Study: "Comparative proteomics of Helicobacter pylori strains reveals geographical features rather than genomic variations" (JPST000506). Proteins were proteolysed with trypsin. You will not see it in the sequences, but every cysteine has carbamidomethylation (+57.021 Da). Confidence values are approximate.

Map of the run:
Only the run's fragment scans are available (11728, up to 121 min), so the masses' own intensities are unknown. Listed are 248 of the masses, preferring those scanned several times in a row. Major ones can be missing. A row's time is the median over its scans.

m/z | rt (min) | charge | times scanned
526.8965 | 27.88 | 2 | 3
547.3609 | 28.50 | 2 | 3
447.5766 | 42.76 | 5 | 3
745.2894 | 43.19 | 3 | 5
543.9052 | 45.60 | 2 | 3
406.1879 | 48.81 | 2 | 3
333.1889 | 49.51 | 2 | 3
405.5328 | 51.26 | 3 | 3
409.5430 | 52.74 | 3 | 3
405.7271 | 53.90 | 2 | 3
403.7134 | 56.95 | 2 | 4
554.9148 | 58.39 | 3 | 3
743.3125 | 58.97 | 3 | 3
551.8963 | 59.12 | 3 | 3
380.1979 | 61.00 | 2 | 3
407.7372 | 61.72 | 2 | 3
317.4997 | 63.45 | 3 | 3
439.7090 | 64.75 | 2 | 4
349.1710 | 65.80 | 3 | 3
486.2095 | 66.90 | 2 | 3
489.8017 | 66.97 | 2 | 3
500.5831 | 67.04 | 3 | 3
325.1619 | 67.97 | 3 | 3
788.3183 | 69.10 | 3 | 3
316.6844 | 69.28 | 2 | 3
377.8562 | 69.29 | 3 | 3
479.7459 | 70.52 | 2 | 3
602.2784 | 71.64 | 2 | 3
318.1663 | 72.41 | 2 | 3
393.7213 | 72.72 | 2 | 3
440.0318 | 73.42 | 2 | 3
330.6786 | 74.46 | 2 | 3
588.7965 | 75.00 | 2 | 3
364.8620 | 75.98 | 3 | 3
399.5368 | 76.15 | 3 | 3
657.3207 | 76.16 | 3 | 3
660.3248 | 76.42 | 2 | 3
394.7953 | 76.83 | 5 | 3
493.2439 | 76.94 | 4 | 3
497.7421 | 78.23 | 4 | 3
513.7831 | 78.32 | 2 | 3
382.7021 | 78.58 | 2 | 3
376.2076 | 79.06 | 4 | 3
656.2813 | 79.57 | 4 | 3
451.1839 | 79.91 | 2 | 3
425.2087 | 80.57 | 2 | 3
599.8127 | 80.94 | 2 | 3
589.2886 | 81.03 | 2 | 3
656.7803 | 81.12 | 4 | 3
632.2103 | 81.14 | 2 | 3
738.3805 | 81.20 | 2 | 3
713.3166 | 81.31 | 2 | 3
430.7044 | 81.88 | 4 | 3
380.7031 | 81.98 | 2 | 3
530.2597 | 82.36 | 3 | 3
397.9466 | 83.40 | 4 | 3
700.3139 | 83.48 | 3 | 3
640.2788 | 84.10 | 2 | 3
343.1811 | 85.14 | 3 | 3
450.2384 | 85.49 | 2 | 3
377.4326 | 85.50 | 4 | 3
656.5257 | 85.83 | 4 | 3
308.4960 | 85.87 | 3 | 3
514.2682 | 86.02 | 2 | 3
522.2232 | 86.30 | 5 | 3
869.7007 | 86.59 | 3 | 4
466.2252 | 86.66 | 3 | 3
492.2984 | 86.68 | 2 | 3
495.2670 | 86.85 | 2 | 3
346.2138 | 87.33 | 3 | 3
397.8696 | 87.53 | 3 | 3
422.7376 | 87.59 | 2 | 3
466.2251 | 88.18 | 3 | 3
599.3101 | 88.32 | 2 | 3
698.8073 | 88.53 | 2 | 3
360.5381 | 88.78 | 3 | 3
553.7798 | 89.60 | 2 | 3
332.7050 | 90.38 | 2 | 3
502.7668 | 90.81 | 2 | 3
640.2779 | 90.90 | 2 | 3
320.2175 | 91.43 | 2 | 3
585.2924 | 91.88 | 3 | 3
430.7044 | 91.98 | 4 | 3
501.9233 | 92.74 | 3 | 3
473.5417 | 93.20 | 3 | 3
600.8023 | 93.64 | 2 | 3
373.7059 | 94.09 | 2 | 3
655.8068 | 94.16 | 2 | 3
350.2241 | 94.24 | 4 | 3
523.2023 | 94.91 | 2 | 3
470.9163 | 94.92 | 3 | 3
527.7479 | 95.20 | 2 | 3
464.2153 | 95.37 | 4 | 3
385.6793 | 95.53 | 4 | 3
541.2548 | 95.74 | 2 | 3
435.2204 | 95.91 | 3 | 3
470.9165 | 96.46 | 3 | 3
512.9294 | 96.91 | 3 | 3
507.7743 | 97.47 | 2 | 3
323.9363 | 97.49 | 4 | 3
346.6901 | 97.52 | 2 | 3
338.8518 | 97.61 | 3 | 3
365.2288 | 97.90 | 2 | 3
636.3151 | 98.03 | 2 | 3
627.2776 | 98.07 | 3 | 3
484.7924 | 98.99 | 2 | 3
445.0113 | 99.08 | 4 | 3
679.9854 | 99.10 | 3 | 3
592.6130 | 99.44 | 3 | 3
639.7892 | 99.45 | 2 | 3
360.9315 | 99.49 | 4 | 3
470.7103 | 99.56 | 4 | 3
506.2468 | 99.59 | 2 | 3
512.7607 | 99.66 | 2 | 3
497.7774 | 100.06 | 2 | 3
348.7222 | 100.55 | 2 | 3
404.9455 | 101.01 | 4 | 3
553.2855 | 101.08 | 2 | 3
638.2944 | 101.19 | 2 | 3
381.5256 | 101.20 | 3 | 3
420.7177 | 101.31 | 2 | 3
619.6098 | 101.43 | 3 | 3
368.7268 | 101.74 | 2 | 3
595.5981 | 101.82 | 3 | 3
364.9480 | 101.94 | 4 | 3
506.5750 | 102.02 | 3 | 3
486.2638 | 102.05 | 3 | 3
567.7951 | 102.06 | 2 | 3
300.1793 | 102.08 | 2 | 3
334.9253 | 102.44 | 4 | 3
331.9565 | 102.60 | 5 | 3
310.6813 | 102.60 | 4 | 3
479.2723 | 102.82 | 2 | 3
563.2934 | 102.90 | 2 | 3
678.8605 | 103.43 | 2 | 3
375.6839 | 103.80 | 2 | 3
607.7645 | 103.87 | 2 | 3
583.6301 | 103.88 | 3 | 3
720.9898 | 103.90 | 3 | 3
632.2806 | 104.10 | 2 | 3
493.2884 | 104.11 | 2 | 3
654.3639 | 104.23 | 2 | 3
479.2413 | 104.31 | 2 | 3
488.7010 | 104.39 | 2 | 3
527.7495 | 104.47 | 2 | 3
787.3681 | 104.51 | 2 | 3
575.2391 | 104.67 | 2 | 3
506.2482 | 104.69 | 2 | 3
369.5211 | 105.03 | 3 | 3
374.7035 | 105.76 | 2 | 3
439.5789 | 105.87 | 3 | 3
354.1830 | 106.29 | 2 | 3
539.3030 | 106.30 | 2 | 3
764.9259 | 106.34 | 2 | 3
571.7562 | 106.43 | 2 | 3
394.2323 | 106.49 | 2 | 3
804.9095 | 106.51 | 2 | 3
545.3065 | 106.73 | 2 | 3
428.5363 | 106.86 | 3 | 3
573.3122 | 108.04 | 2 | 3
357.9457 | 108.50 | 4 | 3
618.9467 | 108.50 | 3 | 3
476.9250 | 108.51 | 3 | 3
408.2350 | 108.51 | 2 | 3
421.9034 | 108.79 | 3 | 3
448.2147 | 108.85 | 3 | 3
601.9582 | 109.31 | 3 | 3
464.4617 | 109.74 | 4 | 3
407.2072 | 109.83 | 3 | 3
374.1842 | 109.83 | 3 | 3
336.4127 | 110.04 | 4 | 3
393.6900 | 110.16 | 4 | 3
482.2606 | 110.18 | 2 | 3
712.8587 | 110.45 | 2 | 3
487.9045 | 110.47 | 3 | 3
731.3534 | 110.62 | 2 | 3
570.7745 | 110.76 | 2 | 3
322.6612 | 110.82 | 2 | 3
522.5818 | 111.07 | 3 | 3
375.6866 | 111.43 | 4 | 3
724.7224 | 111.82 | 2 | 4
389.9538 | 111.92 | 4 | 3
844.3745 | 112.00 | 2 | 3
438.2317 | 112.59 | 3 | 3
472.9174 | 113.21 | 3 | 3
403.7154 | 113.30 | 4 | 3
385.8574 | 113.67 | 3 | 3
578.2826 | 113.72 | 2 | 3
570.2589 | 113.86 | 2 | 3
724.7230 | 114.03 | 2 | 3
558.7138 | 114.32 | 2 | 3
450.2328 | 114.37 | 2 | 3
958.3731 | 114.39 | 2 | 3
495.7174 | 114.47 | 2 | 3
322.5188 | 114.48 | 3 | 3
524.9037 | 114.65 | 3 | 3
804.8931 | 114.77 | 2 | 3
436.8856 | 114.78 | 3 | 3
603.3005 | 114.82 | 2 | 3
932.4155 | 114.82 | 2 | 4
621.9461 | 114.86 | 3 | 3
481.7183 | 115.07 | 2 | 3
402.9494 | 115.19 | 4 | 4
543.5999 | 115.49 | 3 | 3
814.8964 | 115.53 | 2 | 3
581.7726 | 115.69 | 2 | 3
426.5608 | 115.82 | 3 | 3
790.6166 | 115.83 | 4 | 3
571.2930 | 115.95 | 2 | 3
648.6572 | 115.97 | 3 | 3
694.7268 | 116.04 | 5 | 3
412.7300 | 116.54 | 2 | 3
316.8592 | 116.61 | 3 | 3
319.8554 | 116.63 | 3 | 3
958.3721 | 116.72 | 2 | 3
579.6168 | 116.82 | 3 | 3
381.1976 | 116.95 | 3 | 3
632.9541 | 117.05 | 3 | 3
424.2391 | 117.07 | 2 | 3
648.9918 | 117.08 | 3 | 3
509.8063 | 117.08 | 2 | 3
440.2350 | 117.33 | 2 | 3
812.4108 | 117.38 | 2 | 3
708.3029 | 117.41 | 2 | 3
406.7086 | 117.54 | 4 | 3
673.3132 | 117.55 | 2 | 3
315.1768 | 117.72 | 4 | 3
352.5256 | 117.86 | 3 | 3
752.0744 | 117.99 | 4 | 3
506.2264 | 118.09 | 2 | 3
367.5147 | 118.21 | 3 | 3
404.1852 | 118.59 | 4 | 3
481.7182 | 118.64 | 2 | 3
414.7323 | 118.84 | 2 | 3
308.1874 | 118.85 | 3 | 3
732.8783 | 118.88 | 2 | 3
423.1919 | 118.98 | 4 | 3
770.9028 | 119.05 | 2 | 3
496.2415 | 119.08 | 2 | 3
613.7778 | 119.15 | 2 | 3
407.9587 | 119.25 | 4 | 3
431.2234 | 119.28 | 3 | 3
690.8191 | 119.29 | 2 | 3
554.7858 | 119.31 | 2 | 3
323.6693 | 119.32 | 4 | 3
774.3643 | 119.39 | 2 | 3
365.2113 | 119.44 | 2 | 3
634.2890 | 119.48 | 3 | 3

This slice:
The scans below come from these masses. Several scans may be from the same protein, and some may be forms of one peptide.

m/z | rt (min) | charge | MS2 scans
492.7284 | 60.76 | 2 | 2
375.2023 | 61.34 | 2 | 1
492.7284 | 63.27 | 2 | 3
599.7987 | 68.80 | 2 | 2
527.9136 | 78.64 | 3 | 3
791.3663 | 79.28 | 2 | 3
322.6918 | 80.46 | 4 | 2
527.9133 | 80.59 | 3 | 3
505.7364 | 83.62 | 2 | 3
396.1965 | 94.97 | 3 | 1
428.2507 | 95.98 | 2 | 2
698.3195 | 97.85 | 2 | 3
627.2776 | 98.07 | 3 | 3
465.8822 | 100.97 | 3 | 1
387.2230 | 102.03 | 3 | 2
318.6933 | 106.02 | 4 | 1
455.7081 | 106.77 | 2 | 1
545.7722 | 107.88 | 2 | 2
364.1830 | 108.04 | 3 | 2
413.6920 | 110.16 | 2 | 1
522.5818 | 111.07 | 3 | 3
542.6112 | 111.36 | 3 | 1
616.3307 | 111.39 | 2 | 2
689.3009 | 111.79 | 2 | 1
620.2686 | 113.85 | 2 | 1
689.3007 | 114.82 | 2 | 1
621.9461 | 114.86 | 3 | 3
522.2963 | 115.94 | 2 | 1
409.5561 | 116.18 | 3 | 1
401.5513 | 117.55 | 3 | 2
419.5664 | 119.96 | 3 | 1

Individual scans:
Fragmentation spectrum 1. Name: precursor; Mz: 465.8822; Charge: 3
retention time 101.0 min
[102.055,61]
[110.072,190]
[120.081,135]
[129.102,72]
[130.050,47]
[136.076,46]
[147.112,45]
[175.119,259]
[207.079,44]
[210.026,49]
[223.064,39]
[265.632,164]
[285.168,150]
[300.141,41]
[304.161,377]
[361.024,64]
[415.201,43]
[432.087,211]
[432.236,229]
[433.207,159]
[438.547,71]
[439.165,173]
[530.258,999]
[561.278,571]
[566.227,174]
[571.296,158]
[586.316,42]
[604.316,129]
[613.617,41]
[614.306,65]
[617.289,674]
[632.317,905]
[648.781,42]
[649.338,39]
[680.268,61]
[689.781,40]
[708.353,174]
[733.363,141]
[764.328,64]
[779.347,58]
What each peak is:
175.119 y(1)
304.161 y(2)
433.207 y(3)
530.258 y(4)
265.632 y(4)^2
617.289 y(5)
764.328 y(6)
285.168 b(2)
432.236 b(3)
561.278 b(4)
632.317 b(5)
779.347 b(6)
300.141 y(5)-18^2
614.306 b(5)-18
102.055 E immonium
120.081 F immonium
Best match: RQFEAM[Oxidation]SPEER - very high, 99%

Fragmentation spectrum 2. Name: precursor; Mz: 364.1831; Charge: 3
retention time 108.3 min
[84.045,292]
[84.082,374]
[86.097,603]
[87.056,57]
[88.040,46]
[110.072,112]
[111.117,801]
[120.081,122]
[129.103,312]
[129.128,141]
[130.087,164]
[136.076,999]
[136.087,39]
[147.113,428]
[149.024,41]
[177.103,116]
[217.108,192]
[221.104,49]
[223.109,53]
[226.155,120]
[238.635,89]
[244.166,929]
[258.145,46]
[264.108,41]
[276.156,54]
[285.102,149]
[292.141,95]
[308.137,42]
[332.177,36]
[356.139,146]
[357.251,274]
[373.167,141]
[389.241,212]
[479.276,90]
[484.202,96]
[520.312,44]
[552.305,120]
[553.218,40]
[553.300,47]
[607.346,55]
What each peak is:
147.113 y(1)
244.166 y(2)
357.251 y(3)
520.312 y(4)
607.346 y(5)
285.102 b(2)
356.139 b(3)
484.202 b(4)
129.103 y(1)-18
130.087 y(1)-17
226.155 y(2)-18
221.104 b(2)-64
292.141 b(3)-64
553.218 b(5)-18
84.045 Q-17 immonium
84.082 K-17 immonium
86.097 L/I immonium
110.072 H immonium
136.076 Y immonium
Best match: M[Oxidation]HAQSYLPK - very high, 99%

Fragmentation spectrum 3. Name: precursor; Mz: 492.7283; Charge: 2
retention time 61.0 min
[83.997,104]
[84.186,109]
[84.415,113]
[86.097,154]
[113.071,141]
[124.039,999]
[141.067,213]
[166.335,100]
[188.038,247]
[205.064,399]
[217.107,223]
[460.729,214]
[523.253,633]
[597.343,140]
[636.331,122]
What each peak is:
523.253 y(5)
636.331 y(6)
205.064 b(2)
141.067 b(2)-64
460.729 p-64^2
86.097 L/I immonium
Best match: GM[Oxidation]GSIGAM[Oxidation]TK - high, 90%

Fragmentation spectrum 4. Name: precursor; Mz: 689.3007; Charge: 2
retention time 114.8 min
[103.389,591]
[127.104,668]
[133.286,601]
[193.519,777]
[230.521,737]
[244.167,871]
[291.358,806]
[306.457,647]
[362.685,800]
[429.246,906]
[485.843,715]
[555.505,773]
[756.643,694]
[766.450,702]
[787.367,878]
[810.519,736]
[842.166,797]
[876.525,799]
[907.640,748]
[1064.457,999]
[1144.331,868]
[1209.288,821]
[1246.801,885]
What each peak is:
244.167 y(2)
787.367 y(7)
Best match: NSLEM[Oxidation]DAENNPK - low, 60% or anything else - low, 40%

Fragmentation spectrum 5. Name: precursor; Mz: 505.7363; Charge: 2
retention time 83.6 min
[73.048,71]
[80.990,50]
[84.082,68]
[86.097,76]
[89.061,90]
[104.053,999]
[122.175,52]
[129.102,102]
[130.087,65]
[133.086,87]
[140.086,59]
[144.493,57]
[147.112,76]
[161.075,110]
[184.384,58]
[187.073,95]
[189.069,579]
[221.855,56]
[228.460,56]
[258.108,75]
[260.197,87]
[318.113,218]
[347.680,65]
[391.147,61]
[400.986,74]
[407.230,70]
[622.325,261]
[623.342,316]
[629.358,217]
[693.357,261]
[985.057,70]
What each peak is:
147.112 y(1)
260.197 y(2)
407.230 y(3)
622.325 y(5)
693.357 y(6)
189.069 b(2)
318.113 b(3)
129.102 y(1)-18
130.087 y(1)-17
629.358 y(6)-64
161.075 a(2)
187.073 int GE
258.108 int GEA
84.082 K-17 immonium
86.097 L/I immonium
104.053 M immonium
Best match: MGEASQM[Oxidation]LK - very high, 99%

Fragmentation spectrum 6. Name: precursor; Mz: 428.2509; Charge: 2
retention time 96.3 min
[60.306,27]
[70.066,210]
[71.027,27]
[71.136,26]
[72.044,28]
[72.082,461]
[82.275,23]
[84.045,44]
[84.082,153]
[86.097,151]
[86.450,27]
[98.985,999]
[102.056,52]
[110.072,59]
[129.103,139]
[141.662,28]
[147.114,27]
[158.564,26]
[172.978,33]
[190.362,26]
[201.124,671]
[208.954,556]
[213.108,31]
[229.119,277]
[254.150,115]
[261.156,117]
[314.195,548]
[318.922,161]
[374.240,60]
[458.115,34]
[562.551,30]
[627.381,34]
What each peak is:
147.114 y(1)
261.156 y(2)
374.240 y(3)
627.381 y(6)
314.195 y(6)^2
229.119 b(2)
129.103 y(1)-18
201.124 a(2)
254.150 int PGV
70.066 P immonium
72.082 V immonium
84.045 E-18 immonium
84.082 K-17 immonium
86.097 L/I immonium
102.056 E immonium
Best match: VEPGVINK - high, 90%

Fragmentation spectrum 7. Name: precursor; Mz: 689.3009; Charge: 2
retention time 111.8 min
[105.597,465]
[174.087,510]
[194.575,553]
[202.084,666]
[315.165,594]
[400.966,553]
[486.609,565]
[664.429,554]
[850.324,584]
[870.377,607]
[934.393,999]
What each peak is:
934.393 y(8)
202.084 b(2)
315.165 b(3)
174.087 a(2)
Best match: NSLEM[Oxidation]DAENNPK - high, 90%

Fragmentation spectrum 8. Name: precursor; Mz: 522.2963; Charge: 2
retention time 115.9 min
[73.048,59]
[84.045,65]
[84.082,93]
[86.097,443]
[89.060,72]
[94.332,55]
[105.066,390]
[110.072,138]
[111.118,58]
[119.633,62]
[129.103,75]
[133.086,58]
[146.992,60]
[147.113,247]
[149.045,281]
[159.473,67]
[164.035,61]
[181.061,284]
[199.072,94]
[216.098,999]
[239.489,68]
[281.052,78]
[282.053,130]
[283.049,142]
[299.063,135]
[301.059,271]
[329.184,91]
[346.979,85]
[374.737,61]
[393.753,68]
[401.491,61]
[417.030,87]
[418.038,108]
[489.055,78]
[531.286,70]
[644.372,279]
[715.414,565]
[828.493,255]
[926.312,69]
What each peak is:
147.113 y(1)
531.286 y(5)
644.372 y(6)
715.414 y(7)
828.493 y(8)
216.098 b(2)
329.184 b(3)
129.103 y(1)-18
199.072 b(2)-17
84.045 Q-17 immonium
84.082 K-17 immonium
86.097 L/I immonium
Best match: SQIALNAQAK - very high, 99%

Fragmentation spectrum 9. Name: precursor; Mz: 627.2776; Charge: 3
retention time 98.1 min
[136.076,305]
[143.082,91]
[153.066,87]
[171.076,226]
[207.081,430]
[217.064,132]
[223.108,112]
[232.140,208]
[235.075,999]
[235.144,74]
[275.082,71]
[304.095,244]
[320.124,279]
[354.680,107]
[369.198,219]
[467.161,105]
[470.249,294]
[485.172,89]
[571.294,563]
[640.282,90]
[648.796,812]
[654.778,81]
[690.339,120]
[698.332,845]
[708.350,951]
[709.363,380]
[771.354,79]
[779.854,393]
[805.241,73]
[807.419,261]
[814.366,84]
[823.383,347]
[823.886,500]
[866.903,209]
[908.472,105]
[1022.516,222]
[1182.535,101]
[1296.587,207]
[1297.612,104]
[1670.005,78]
What each peak is:
232.140 y(2)
369.198 y(3)
470.249 y(4)
571.294 y(5)
708.350 y(6)
354.680 y(6)^2
807.419 y(7)
908.472 y(8)
1022.516 y(9)
1182.535 y(10)
1296.587 y(11)
648.796 y(11)^2
698.332 y(12)^2
779.854 y(13)^2
823.383 y(14)^2
866.903 y(15)^2
235.075 b(2)
485.172 b(4)
690.339 y(6)-18
640.282 y(11)-17^2
771.354 y(13)-17^2
814.366 y(14)-18^2
171.076 b(2)-64
217.064 b(2)-18
304.095 b(3)-18
467.161 b(4)-18
207.081 a(2)
275.082 int NC
136.076 Y immonium
823.886 y(14)^2+i
Best match: M[Oxidation]SSYVNCNTVHTTHGR - very high, 99%

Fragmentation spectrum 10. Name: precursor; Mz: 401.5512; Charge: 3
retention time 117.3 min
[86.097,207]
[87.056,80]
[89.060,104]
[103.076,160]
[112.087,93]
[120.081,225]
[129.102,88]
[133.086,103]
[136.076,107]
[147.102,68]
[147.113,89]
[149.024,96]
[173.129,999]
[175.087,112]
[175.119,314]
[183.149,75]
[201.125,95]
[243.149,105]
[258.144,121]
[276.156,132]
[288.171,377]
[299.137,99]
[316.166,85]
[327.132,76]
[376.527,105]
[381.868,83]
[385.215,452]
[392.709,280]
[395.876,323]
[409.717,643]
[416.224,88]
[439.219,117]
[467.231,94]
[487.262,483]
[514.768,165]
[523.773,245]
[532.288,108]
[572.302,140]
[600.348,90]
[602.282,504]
What each peak is:
175.119 y(1)
409.717 y(6)^2
467.231 y(7)^2
523.773 y(8)^2
385.215 b(3)
532.288 b(4)
514.768 b(8)^2
395.876 p-17^3
86.097 L/I immonium
87.056 N immonium
112.087 R-17 immonium
120.081 F immonium
Best match: RIDFNRPER - very high, 99%

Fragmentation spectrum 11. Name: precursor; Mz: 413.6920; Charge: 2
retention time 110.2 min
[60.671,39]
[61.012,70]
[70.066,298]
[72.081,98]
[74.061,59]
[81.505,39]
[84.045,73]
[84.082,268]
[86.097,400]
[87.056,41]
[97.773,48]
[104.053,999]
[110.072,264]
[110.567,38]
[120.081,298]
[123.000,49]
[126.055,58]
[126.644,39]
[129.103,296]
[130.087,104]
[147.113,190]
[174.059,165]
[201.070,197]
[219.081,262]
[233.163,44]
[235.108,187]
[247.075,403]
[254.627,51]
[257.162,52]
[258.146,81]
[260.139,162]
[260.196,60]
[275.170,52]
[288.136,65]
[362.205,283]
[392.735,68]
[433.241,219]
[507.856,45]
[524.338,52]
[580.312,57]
What each peak is:
147.113 y(1)
275.170 y(2)
362.205 y(3)
433.241 y(4)
580.312 y(5)
247.075 b(2)
129.103 y(1)-18
130.087 y(1)-17
257.162 y(2)-18
258.146 y(2)-17
219.081 a(2)
84.045 Q-17 immonium
84.082 K-17 immonium
104.053 M immonium
120.081 F immonium
Best match: MDFASQK - very high, 99%

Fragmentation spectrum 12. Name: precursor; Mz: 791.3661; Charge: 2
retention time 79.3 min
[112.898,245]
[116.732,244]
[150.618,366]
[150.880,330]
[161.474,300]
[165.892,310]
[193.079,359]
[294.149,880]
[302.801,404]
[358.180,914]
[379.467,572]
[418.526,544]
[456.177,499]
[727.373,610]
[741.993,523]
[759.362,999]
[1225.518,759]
What each peak is:
294.149 y(2)
358.180 b(3)
759.362 p-64^2
Best match: M[Oxidation]PIQTNQTQTEM[Oxidation]K - low, 60% or anything else - low, 40%

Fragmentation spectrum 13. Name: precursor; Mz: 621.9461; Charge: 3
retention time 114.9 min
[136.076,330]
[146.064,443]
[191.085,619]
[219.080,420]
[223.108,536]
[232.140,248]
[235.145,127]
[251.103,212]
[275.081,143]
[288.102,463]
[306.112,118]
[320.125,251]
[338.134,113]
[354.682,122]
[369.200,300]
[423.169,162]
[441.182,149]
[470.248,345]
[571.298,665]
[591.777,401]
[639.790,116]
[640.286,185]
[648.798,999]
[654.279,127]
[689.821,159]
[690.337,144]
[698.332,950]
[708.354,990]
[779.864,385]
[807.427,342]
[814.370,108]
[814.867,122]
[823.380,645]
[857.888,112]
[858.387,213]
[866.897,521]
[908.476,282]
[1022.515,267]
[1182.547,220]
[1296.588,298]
Compared with scan 9, the neutral mass is about 15.99 Da lighter. Shared peaks include scan 9's y(9), y(10), y(11), y(11)^2, y(12)^2, y(13)^2, y(14)^2 and y(15)^2. Moved by the same mass: that scan's b(2) to 219.080.
What each peak is:
232.140 y(2)
369.200 y(3)
470.248 y(4)
571.298 y(5)
708.354 y(6)
354.682 y(6)^2
807.427 y(7)
908.476 y(8)
1022.515 y(9)
1182.547 y(10)
591.777 y(10)^2
1296.588 y(11)
648.798 y(11)^2
698.332 y(12)^2
779.864 y(13)^2
823.380 y(14)^2
866.897 y(15)^2
219.080 b(2)
306.112 b(3)
639.790 y(11)-18^2
640.286 y(11)-17^2
689.821 y(12)-17^2
814.370 y(14)-18^2
814.867 y(14)-17^2
857.888 y(15)-18^2
858.387 y(15)-17^2
288.102 b(3)-18
191.085 a(2)
223.108 int SY-28
251.103 int SY
275.081 int NC
320.125 int SSY-18
338.134 int SSY
136.076 Y immonium
Best match: MSSYVNCNTVHTTHGR - very high, 99%

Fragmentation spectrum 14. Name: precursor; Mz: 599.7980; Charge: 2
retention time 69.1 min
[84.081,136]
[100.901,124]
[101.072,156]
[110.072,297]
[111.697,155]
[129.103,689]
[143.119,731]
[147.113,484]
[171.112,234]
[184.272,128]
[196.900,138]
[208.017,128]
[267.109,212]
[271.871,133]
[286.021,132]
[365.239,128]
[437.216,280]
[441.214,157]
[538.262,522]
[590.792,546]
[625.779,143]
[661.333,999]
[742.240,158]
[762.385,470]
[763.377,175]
What each peak is:
147.113 y(1)
661.333 y(6)
762.385 y(7)
171.112 b(2)
437.216 b(4)
538.262 b(5)
129.103 y(1)-18
441.214 y(8)-18^2
143.119 a(2)
590.792 p-18^2
267.109 int EH
84.081 K-17 immonium
101.072 Q immonium
110.072 H immonium
Best match: AVEHTPMSAQK - high, 90%

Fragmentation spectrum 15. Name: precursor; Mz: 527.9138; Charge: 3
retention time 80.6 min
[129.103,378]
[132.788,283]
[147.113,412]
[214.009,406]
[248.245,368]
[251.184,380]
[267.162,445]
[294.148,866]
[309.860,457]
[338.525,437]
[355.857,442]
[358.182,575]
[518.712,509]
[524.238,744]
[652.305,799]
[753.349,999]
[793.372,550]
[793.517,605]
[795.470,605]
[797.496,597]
What each peak is:
147.113 y(1)
294.148 y(2)
524.238 y(4)
652.305 y(5)
753.349 y(6)
358.182 b(3)
129.103 y(1)-18
Best match: M[Oxidation]PIQTNQTQTEM[Oxidation]K - very high, 99%

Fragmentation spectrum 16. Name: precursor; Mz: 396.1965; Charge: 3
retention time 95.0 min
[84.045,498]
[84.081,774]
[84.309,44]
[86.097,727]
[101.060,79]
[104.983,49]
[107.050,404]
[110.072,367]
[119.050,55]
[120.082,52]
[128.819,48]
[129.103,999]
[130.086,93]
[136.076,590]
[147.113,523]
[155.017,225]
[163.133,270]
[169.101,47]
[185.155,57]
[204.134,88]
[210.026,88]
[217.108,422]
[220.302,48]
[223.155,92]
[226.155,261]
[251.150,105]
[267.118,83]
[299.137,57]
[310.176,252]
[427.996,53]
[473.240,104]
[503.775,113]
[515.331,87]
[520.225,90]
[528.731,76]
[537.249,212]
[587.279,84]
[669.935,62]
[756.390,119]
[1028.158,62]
What each peak is:
147.113 y(1)
310.176 y(2)
473.240 y(3)
587.279 y(4)
537.249 y(8)^2
129.103 y(1)-18
130.086 y(1)-17
528.731 y(8)-17^2
84.045 Q-17 immonium
84.081 K-17 immonium
86.097 L/I immonium
136.076 Y immonium
Best match: IKDDQNYYK - very high, 99%

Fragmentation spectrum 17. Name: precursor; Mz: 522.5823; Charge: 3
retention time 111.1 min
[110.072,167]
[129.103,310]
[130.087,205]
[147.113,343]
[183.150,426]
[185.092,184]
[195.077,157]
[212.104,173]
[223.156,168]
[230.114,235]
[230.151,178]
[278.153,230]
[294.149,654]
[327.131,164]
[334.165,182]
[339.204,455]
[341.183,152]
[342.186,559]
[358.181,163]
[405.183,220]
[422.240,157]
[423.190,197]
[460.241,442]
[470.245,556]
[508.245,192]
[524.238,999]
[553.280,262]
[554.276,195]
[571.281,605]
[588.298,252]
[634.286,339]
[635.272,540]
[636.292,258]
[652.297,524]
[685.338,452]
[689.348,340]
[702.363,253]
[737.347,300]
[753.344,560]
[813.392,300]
Relative to scan 15, this peptide measures about 15.99 Da lighter. The peaks in common include scan 15's y(1), y(2), y(4), y(5) and y(6). Moved by the same mass: scan 15's b(3) to 342.186.
What each peak is:
147.113 y(1)
294.149 y(2)
423.190 y(3)
524.238 y(4)
652.297 y(5)
753.344 y(6)
342.186 b(3)
470.245 b(4)
571.281 b(5)
685.338 b(6)
813.392 b(7)
129.103 y(1)-18
130.087 y(1)-17
230.151 y(2)-64
405.183 y(3)-18
460.241 y(4)-64
588.298 y(5)-64
634.286 y(5)-18
635.272 y(5)-17
689.348 y(6)-64
553.280 b(5)-18
212.104 int QT-18
230.114 int QT
339.204 int PIQ
Best match: MPIQTNQTQTEM[Oxidation]K - high, 95%

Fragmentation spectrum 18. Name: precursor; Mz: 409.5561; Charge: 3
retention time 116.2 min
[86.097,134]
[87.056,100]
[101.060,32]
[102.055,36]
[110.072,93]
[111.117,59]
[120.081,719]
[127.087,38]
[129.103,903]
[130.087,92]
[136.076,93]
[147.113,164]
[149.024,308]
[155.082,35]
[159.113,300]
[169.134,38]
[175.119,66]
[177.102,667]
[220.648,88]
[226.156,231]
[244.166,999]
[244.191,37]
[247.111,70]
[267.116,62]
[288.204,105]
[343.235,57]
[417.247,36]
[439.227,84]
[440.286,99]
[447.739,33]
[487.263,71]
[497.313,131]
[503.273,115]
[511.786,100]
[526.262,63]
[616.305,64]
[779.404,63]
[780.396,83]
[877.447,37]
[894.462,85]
What each peak is:
147.113 y(1)
244.166 y(2)
343.235 y(3)
440.286 y(4)
220.648 y(4)^2
497.313 y(5)
894.462 y(9)
447.739 y(9)^2
511.786 y(10)^2
487.263 b(5)
616.305 b(6)
129.103 y(1)-18
130.087 y(1)-17
226.156 y(2)-18
779.404 y(8)-18
780.396 y(8)-17
877.447 y(9)-17
439.227 y(9)-17^2
503.273 y(10)-17^2
177.102 a(2)
127.087 int PG-28
155.082 int PG
87.056 N immonium
102.055 E immonium
120.081 F immonium
Best match: GFKPGENGPVPK - very high, 99%

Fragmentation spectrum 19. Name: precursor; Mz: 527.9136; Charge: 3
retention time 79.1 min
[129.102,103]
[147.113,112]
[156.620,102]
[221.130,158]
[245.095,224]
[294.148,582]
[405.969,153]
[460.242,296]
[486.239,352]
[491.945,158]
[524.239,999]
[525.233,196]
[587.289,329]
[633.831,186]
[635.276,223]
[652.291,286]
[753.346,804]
Same precursor as scan 15. The peaks in common include scan 15's y(1), y(2), y(4), y(5) and y(6).
What each peak is:
147.113 y(1)
294.148 y(2)
524.239 y(4)
652.291 y(5)
753.346 y(6)
245.095 b(2)
486.239 b(4)
587.289 b(5)
129.102 y(1)-18
460.242 y(4)-64
635.276 y(5)-17
Best match: M[Oxidation]PIQTNQTQTEM[Oxidation]K - very high, 99%

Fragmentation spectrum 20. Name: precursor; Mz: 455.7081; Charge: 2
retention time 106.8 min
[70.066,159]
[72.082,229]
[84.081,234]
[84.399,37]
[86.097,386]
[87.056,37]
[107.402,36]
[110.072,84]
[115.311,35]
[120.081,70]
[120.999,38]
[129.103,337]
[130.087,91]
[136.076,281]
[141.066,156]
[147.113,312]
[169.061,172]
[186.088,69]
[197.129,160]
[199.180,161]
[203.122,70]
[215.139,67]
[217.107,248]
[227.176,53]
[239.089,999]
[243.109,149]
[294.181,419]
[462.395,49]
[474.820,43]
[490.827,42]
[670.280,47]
What each peak is:
147.113 y(1)
294.181 y(2)
186.088 b(2)
243.109 b(3)
129.103 y(1)-18
130.087 y(1)-17
169.061 b(2)-17
72.082 V immonium
84.081 K-17 immonium
87.056 N immonium
120.081 F immonium
Best match: ANGCVDFK - high, 95%

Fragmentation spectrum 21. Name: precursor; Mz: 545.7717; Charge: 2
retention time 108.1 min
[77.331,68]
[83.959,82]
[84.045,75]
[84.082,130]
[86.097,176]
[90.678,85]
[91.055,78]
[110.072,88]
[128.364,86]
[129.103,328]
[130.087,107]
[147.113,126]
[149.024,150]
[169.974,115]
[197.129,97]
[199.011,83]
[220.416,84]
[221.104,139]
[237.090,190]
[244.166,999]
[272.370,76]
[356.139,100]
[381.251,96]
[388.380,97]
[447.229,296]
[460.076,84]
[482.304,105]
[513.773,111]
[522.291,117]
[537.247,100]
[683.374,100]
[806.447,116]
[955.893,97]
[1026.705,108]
Same neutral mass as scan 2, at another charge and at about the same time. Shared peaks include scan 2's b(3), y(1) and y(2).
What each peak is:
147.113 y(1)
244.166 y(2)
806.447 y(7)
356.139 b(3)
129.103 y(1)-18
130.087 y(1)-17
221.104 b(2)-64
513.773 p-64^2
84.045 Q-17 immonium
84.082 K-17 immonium
86.097 L/I immonium
110.072 H immonium
Best match: M[Oxidation]HAQSYLPK - very high, 99%

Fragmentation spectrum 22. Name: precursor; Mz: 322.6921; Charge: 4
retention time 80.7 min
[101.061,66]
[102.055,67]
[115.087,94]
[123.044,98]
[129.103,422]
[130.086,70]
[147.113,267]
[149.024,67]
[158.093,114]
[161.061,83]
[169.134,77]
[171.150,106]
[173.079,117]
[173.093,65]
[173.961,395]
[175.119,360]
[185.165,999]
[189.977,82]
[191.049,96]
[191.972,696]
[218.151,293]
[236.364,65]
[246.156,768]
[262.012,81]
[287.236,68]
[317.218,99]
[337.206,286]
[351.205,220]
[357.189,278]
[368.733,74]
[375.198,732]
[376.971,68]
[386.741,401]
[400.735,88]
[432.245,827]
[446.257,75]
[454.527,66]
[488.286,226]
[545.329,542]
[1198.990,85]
What each peak is:
175.119 y(1)
246.156 y(2)
375.198 y(3)
488.286 y(4)
351.205 b(6)^2
400.735 b(7)^2
158.093 y(1)-17
357.189 y(3)-18
102.055 E immonium
Best match: KM[Oxidation]TKPVVIEAR - very high, 99%

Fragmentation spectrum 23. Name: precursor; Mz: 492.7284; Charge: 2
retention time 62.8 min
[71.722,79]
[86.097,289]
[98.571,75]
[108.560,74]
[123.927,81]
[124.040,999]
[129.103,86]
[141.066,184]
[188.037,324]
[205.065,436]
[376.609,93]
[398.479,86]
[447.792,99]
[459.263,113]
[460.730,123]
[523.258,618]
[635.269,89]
What each peak is:
523.258 y(5)
205.065 b(2)
129.103 y(1)-18
141.066 b(2)-64
460.730 p-64^2
86.097 L/I immonium
Best match: GM[Oxidation]GSIGAM[Oxidation]TK - low, 60% or anything else - low, 40%

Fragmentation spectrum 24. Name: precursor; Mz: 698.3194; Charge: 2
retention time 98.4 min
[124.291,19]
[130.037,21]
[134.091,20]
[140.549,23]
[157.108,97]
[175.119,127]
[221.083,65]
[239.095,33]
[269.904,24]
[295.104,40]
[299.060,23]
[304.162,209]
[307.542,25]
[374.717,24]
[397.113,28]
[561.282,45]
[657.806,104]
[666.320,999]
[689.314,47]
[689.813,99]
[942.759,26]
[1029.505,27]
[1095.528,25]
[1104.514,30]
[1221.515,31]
The same neutral mass as scan 1, in a different charge state, but 3 min earlier. Shared peaks include that scan's b(4), y(1) and y(2).
What each peak is:
175.119 y(1)
304.162 y(2)
561.282 b(4)
1221.515 b(10)
157.108 y(1)-18
666.320 p-64^2
689.314 p-18^2
689.813 p-17^2
Best match: RQFEAM[Oxidation]SPEER - high, 90%

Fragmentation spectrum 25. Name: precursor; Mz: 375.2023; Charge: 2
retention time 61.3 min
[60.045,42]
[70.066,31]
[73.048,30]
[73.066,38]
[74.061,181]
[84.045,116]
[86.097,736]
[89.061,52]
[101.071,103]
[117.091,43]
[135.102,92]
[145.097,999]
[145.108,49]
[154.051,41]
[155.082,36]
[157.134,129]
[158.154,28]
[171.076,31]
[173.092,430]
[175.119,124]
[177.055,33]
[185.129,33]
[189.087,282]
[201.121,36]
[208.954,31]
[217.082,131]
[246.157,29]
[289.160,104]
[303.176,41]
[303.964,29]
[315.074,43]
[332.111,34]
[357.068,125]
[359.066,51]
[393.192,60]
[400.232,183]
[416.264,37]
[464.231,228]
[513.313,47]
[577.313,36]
What each peak is:
175.119 y(1)
246.157 y(2)
393.192 y(3)
464.231 y(4)
577.313 y(5)
289.160 y(5)^2
173.092 b(2)
400.232 y(4)-64
513.313 y(5)-64
155.082 b(2)-18
74.061 a(1)
145.097 a(2)
157.134 int AI-28
185.129 int AI
86.097 L/I immonium
Best match: TAIAM[Oxidation]AR - very high, 99%

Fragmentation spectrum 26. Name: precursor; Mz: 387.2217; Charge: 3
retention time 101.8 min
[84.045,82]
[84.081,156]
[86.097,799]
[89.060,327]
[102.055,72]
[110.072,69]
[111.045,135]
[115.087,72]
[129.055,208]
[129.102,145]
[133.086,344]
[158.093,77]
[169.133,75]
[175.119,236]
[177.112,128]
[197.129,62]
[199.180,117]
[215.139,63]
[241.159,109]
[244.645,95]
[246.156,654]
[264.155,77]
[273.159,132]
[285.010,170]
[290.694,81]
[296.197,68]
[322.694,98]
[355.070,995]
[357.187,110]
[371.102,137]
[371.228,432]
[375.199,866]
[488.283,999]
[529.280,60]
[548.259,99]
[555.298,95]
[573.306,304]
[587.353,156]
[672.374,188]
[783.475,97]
Compared with scan 22, this peptide measures about 128.10 Da lighter. Recurring here: that scan's y(1), y(2), y(3) and y(4).
What each peak is:
175.119 y(1)
246.156 y(2)
375.199 y(3)
488.283 y(4)
244.645 y(4)^2
587.353 y(5)
783.475 y(7)
573.306 b(5)
672.374 b(6)
158.093 y(1)-17
357.187 y(3)-18
555.298 b(5)-18
169.133 int PV-28
197.129 int PV
296.197 int PVV
84.045 E-18 immonium
84.081 K-17 immonium
86.097 L/I immonium
102.055 E immonium
Best match: M[Oxidation]TKPVVIEAR - very high, 99%

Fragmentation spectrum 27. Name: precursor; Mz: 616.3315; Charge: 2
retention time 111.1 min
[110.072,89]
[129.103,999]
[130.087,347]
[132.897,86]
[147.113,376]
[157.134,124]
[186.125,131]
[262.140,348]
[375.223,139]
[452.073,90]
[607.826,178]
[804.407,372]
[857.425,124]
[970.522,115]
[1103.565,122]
What each peak is:
147.113 y(1)
262.140 y(2)
375.223 y(3)
804.407 y(7)
1103.565 y(10)
186.125 b(2)
857.425 b(8)
970.522 b(9)
129.103 y(1)-18
130.087 y(1)-17
607.826 p-17^2
Best match: KGEITQAELDK - very high, 99%

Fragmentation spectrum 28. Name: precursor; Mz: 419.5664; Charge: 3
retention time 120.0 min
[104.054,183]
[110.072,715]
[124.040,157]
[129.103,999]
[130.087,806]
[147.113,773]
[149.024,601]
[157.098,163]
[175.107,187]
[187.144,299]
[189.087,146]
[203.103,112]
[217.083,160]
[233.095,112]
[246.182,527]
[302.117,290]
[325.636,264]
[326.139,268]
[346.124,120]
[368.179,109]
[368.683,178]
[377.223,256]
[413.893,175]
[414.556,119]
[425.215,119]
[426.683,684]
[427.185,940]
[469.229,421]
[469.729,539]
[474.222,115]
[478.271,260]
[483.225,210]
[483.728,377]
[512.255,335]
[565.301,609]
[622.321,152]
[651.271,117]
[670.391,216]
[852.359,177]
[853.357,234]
What each peak is:
147.113 y(1)
246.182 y(2)
670.391 y(6)
474.222 b(4)
129.103 y(1)-18
130.087 y(1)-17
413.893 p-17^3
346.124 int TDE
425.215 int LSSH
110.072 H immonium
Best match: KTDELSSHLVK - high, 90%

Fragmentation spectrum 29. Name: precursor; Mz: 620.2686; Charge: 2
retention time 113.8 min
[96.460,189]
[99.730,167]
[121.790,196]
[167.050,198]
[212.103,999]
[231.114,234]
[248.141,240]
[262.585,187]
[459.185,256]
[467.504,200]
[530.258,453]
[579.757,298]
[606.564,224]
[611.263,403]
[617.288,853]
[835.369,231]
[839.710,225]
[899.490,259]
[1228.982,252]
What each peak is:
530.258 y(4)
617.288 y(5)
835.369 y(7)
459.185 b(4)-17
248.141 a(2)
611.263 p-18^2
Best match: QFEAM[Oxidation]SPEER - high, 90%

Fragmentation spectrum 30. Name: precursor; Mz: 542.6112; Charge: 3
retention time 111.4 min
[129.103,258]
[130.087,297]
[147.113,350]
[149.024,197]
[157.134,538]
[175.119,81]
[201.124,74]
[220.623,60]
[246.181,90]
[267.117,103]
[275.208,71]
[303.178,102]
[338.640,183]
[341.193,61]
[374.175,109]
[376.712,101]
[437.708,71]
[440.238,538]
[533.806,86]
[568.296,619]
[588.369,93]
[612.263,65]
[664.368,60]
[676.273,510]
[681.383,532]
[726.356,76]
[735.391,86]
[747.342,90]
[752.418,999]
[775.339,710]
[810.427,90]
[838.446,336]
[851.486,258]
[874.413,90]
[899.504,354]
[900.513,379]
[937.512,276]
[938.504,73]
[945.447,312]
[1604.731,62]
What each peak is:
175.119 y(1)
303.178 y(2)
440.238 y(3)
220.623 y(3)^2
568.296 y(4)
681.383 y(5)
341.193 y(5)^2
752.418 y(6)
376.712 y(6)^2
851.486 y(7)
676.273 b(5)
338.640 b(5)^2
775.339 b(6)
874.413 b(7)
437.708 b(7)^2
945.447 b(8)
726.356 b(12)^2
735.391 y(6)-17
747.342 a(6)
Best match: M[Oxidation]DREQVVALQHQR - very high, 99%

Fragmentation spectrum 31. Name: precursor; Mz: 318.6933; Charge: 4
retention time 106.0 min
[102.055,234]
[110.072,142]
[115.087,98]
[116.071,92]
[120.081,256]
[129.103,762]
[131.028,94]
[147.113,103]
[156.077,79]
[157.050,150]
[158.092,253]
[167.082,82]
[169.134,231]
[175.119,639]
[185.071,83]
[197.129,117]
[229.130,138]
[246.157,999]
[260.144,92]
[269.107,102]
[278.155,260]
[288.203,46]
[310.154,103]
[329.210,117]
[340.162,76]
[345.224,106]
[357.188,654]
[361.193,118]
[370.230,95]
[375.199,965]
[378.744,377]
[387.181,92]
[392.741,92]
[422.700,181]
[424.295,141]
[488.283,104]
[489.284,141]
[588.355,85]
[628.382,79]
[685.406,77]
Relative to scan 22, this peptide measures about 16.00 Da lighter. The peaks in common include that scan's y(1), y(2), y(3) and y(4). Shifted by that mass, divided by the ion's charge: scan 22's b(7)^2 to 392.741.
What each peak is:
175.119 y(1)
246.157 y(2)
375.199 y(3)
488.283 y(4)
260.144 b(2)
361.193 b(3)
489.284 b(4)
685.406 b(6)
392.741 b(7)^2
158.092 y(1)-17
229.130 y(2)-17
357.188 y(3)-18
169.134 int PV-28
197.129 int PV
424.295 int KPVV
102.055 E immonium
Best match: KMTKPVVIEAR - very high, 99%

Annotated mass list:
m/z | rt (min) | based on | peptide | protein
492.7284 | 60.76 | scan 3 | GM[Oxidation]GSIGAM[Oxidation]TK | guaB
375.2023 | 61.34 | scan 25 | TAIAM[Oxidation]AR | guaB
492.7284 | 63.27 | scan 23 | GM[Oxidation]GSIGAM[Oxidation]TK (uncertain) | guaB, if the peptide is right
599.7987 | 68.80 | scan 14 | AVEHTPMSAQK | SPOR domain-containing protein (A0A7K1NY59)
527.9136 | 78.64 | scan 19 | M[Oxidation]PIQTNQTQTEM[Oxidation]K | SPOR domain-containing protein (A0A7K1NY59)
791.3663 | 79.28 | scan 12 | M[Oxidation]PIQTNQTQTEM[Oxidation]K (uncertain) | SPOR domain-containing protein (A0A7K1NY59), if the peptide is right
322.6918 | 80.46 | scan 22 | KM[Oxidation]TKPVVIEAR | SPOR domain-containing protein (A0A7K1NY59)
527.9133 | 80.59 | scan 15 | M[Oxidation]PIQTNQTQTEM[Oxidation]K | SPOR domain-containing protein (A0A7K1NY59)
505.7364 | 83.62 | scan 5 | MGEASQM[Oxidation]LK | oorB
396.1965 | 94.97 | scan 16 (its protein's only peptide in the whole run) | IKDDQNYYK | Tetratricopeptide repeat protein (A0A2A6UWK5) (rests on one peptide)
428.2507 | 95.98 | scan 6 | VEPGVINK | FAD-linked oxidoreductase (A0AAD1G3Q7)
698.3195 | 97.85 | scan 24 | RQFEAM[Oxidation]SPEER | oorB
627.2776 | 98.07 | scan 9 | M[Oxidation]SSYVNCNTVHTTHGR | oorB
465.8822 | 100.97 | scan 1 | RQFEAM[Oxidation]SPEER | oorB
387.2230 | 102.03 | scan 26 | M[Oxidation]TKPVVIEAR | SPOR domain-containing protein (A0A7K1NY59)
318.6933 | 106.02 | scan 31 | KMTKPVVIEAR | SPOR domain-containing protein (A0A7K1NY59)
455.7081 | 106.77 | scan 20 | ANGCVDFK | a variant or close relative of FAD-linked oxidoreductase (A0AAD1G3Q7)
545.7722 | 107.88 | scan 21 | M[Oxidation]HAQSYLPK | pqqE
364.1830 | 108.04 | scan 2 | M[Oxidation]HAQSYLPK | pqqE
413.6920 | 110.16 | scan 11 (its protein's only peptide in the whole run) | MDFASQK | Outer membrane efflux protein (A0AAD1G2Z6) (rests on one peptide)
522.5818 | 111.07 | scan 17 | MPIQTNQTQTEM[Oxidation]K | SPOR domain-containing protein (A0A7K1NY59)
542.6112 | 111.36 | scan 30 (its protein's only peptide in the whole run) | M[Oxidation]DREQVVALQHQR | frxA (rests on one peptide)
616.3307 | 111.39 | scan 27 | KGEITQAELDK | pqqE
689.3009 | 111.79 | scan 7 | NSLEM[Oxidation]DAENNPK | lepB
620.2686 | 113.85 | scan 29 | QFEAM[Oxidation]SPEER | oorB
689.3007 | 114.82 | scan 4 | NSLEM[Oxidation]DAENNPK (uncertain) | lepB, if the peptide is right
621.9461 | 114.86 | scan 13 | MSSYVNCNTVHTTHGR | oorB
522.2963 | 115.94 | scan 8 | SQIALNAQAK | Periplasmic protein (A0AB36KDZ8)
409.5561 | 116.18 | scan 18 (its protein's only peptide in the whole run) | GFKPGENGPVPK | Outer membrane protein (A0AAD1G3P7) (rests on one peptide)
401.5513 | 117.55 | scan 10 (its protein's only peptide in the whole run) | RIDFNRPER | Uncharacterized protein (A0A1V3BLI8) (rests on one peptide)
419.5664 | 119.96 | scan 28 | KTDELSSHLVK | Flagellar assembly protein FliH (A0AB36KE81)

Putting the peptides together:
- Scans 1, 5, 9, 13, 24 and 29: 4 peptides of OorB subunit of 2-oxoglutarate:acceptor oxidoreductase (oorB, O68229). These scans cover residues 57-72, 213-221 and 231-241 of its 274 residues.
- Scans 2, 21 and 27: 2 peptides of Zinc protease PqqE (pqqE, O25656). These scans cover residues 24-32 and 364-374 of its 444 residues.
- Scans 3 and 25: 2 peptides of Inosine-5'-monophosphate dehydrogenase (guaB, P56088). These scans cover residues 56-62 and 382-391 of its 481 residues. Scan 23 may belong here too.
- Scans 6 and 20: 2 peptides of FAD-linked oxidoreductase (HPATCC43504_00700, A0AAD1G3Q7) or of its close relatives.
- Scans 14, 15, 17, 19, 22, 26 and 31: 4 peptides of SPOR domain-containing protein (F7218_00255, A0A7K1NY59). These scans cover residues 107-119, 133-143 and 259-269 of its 269 residues. Scan 12 may belong here too.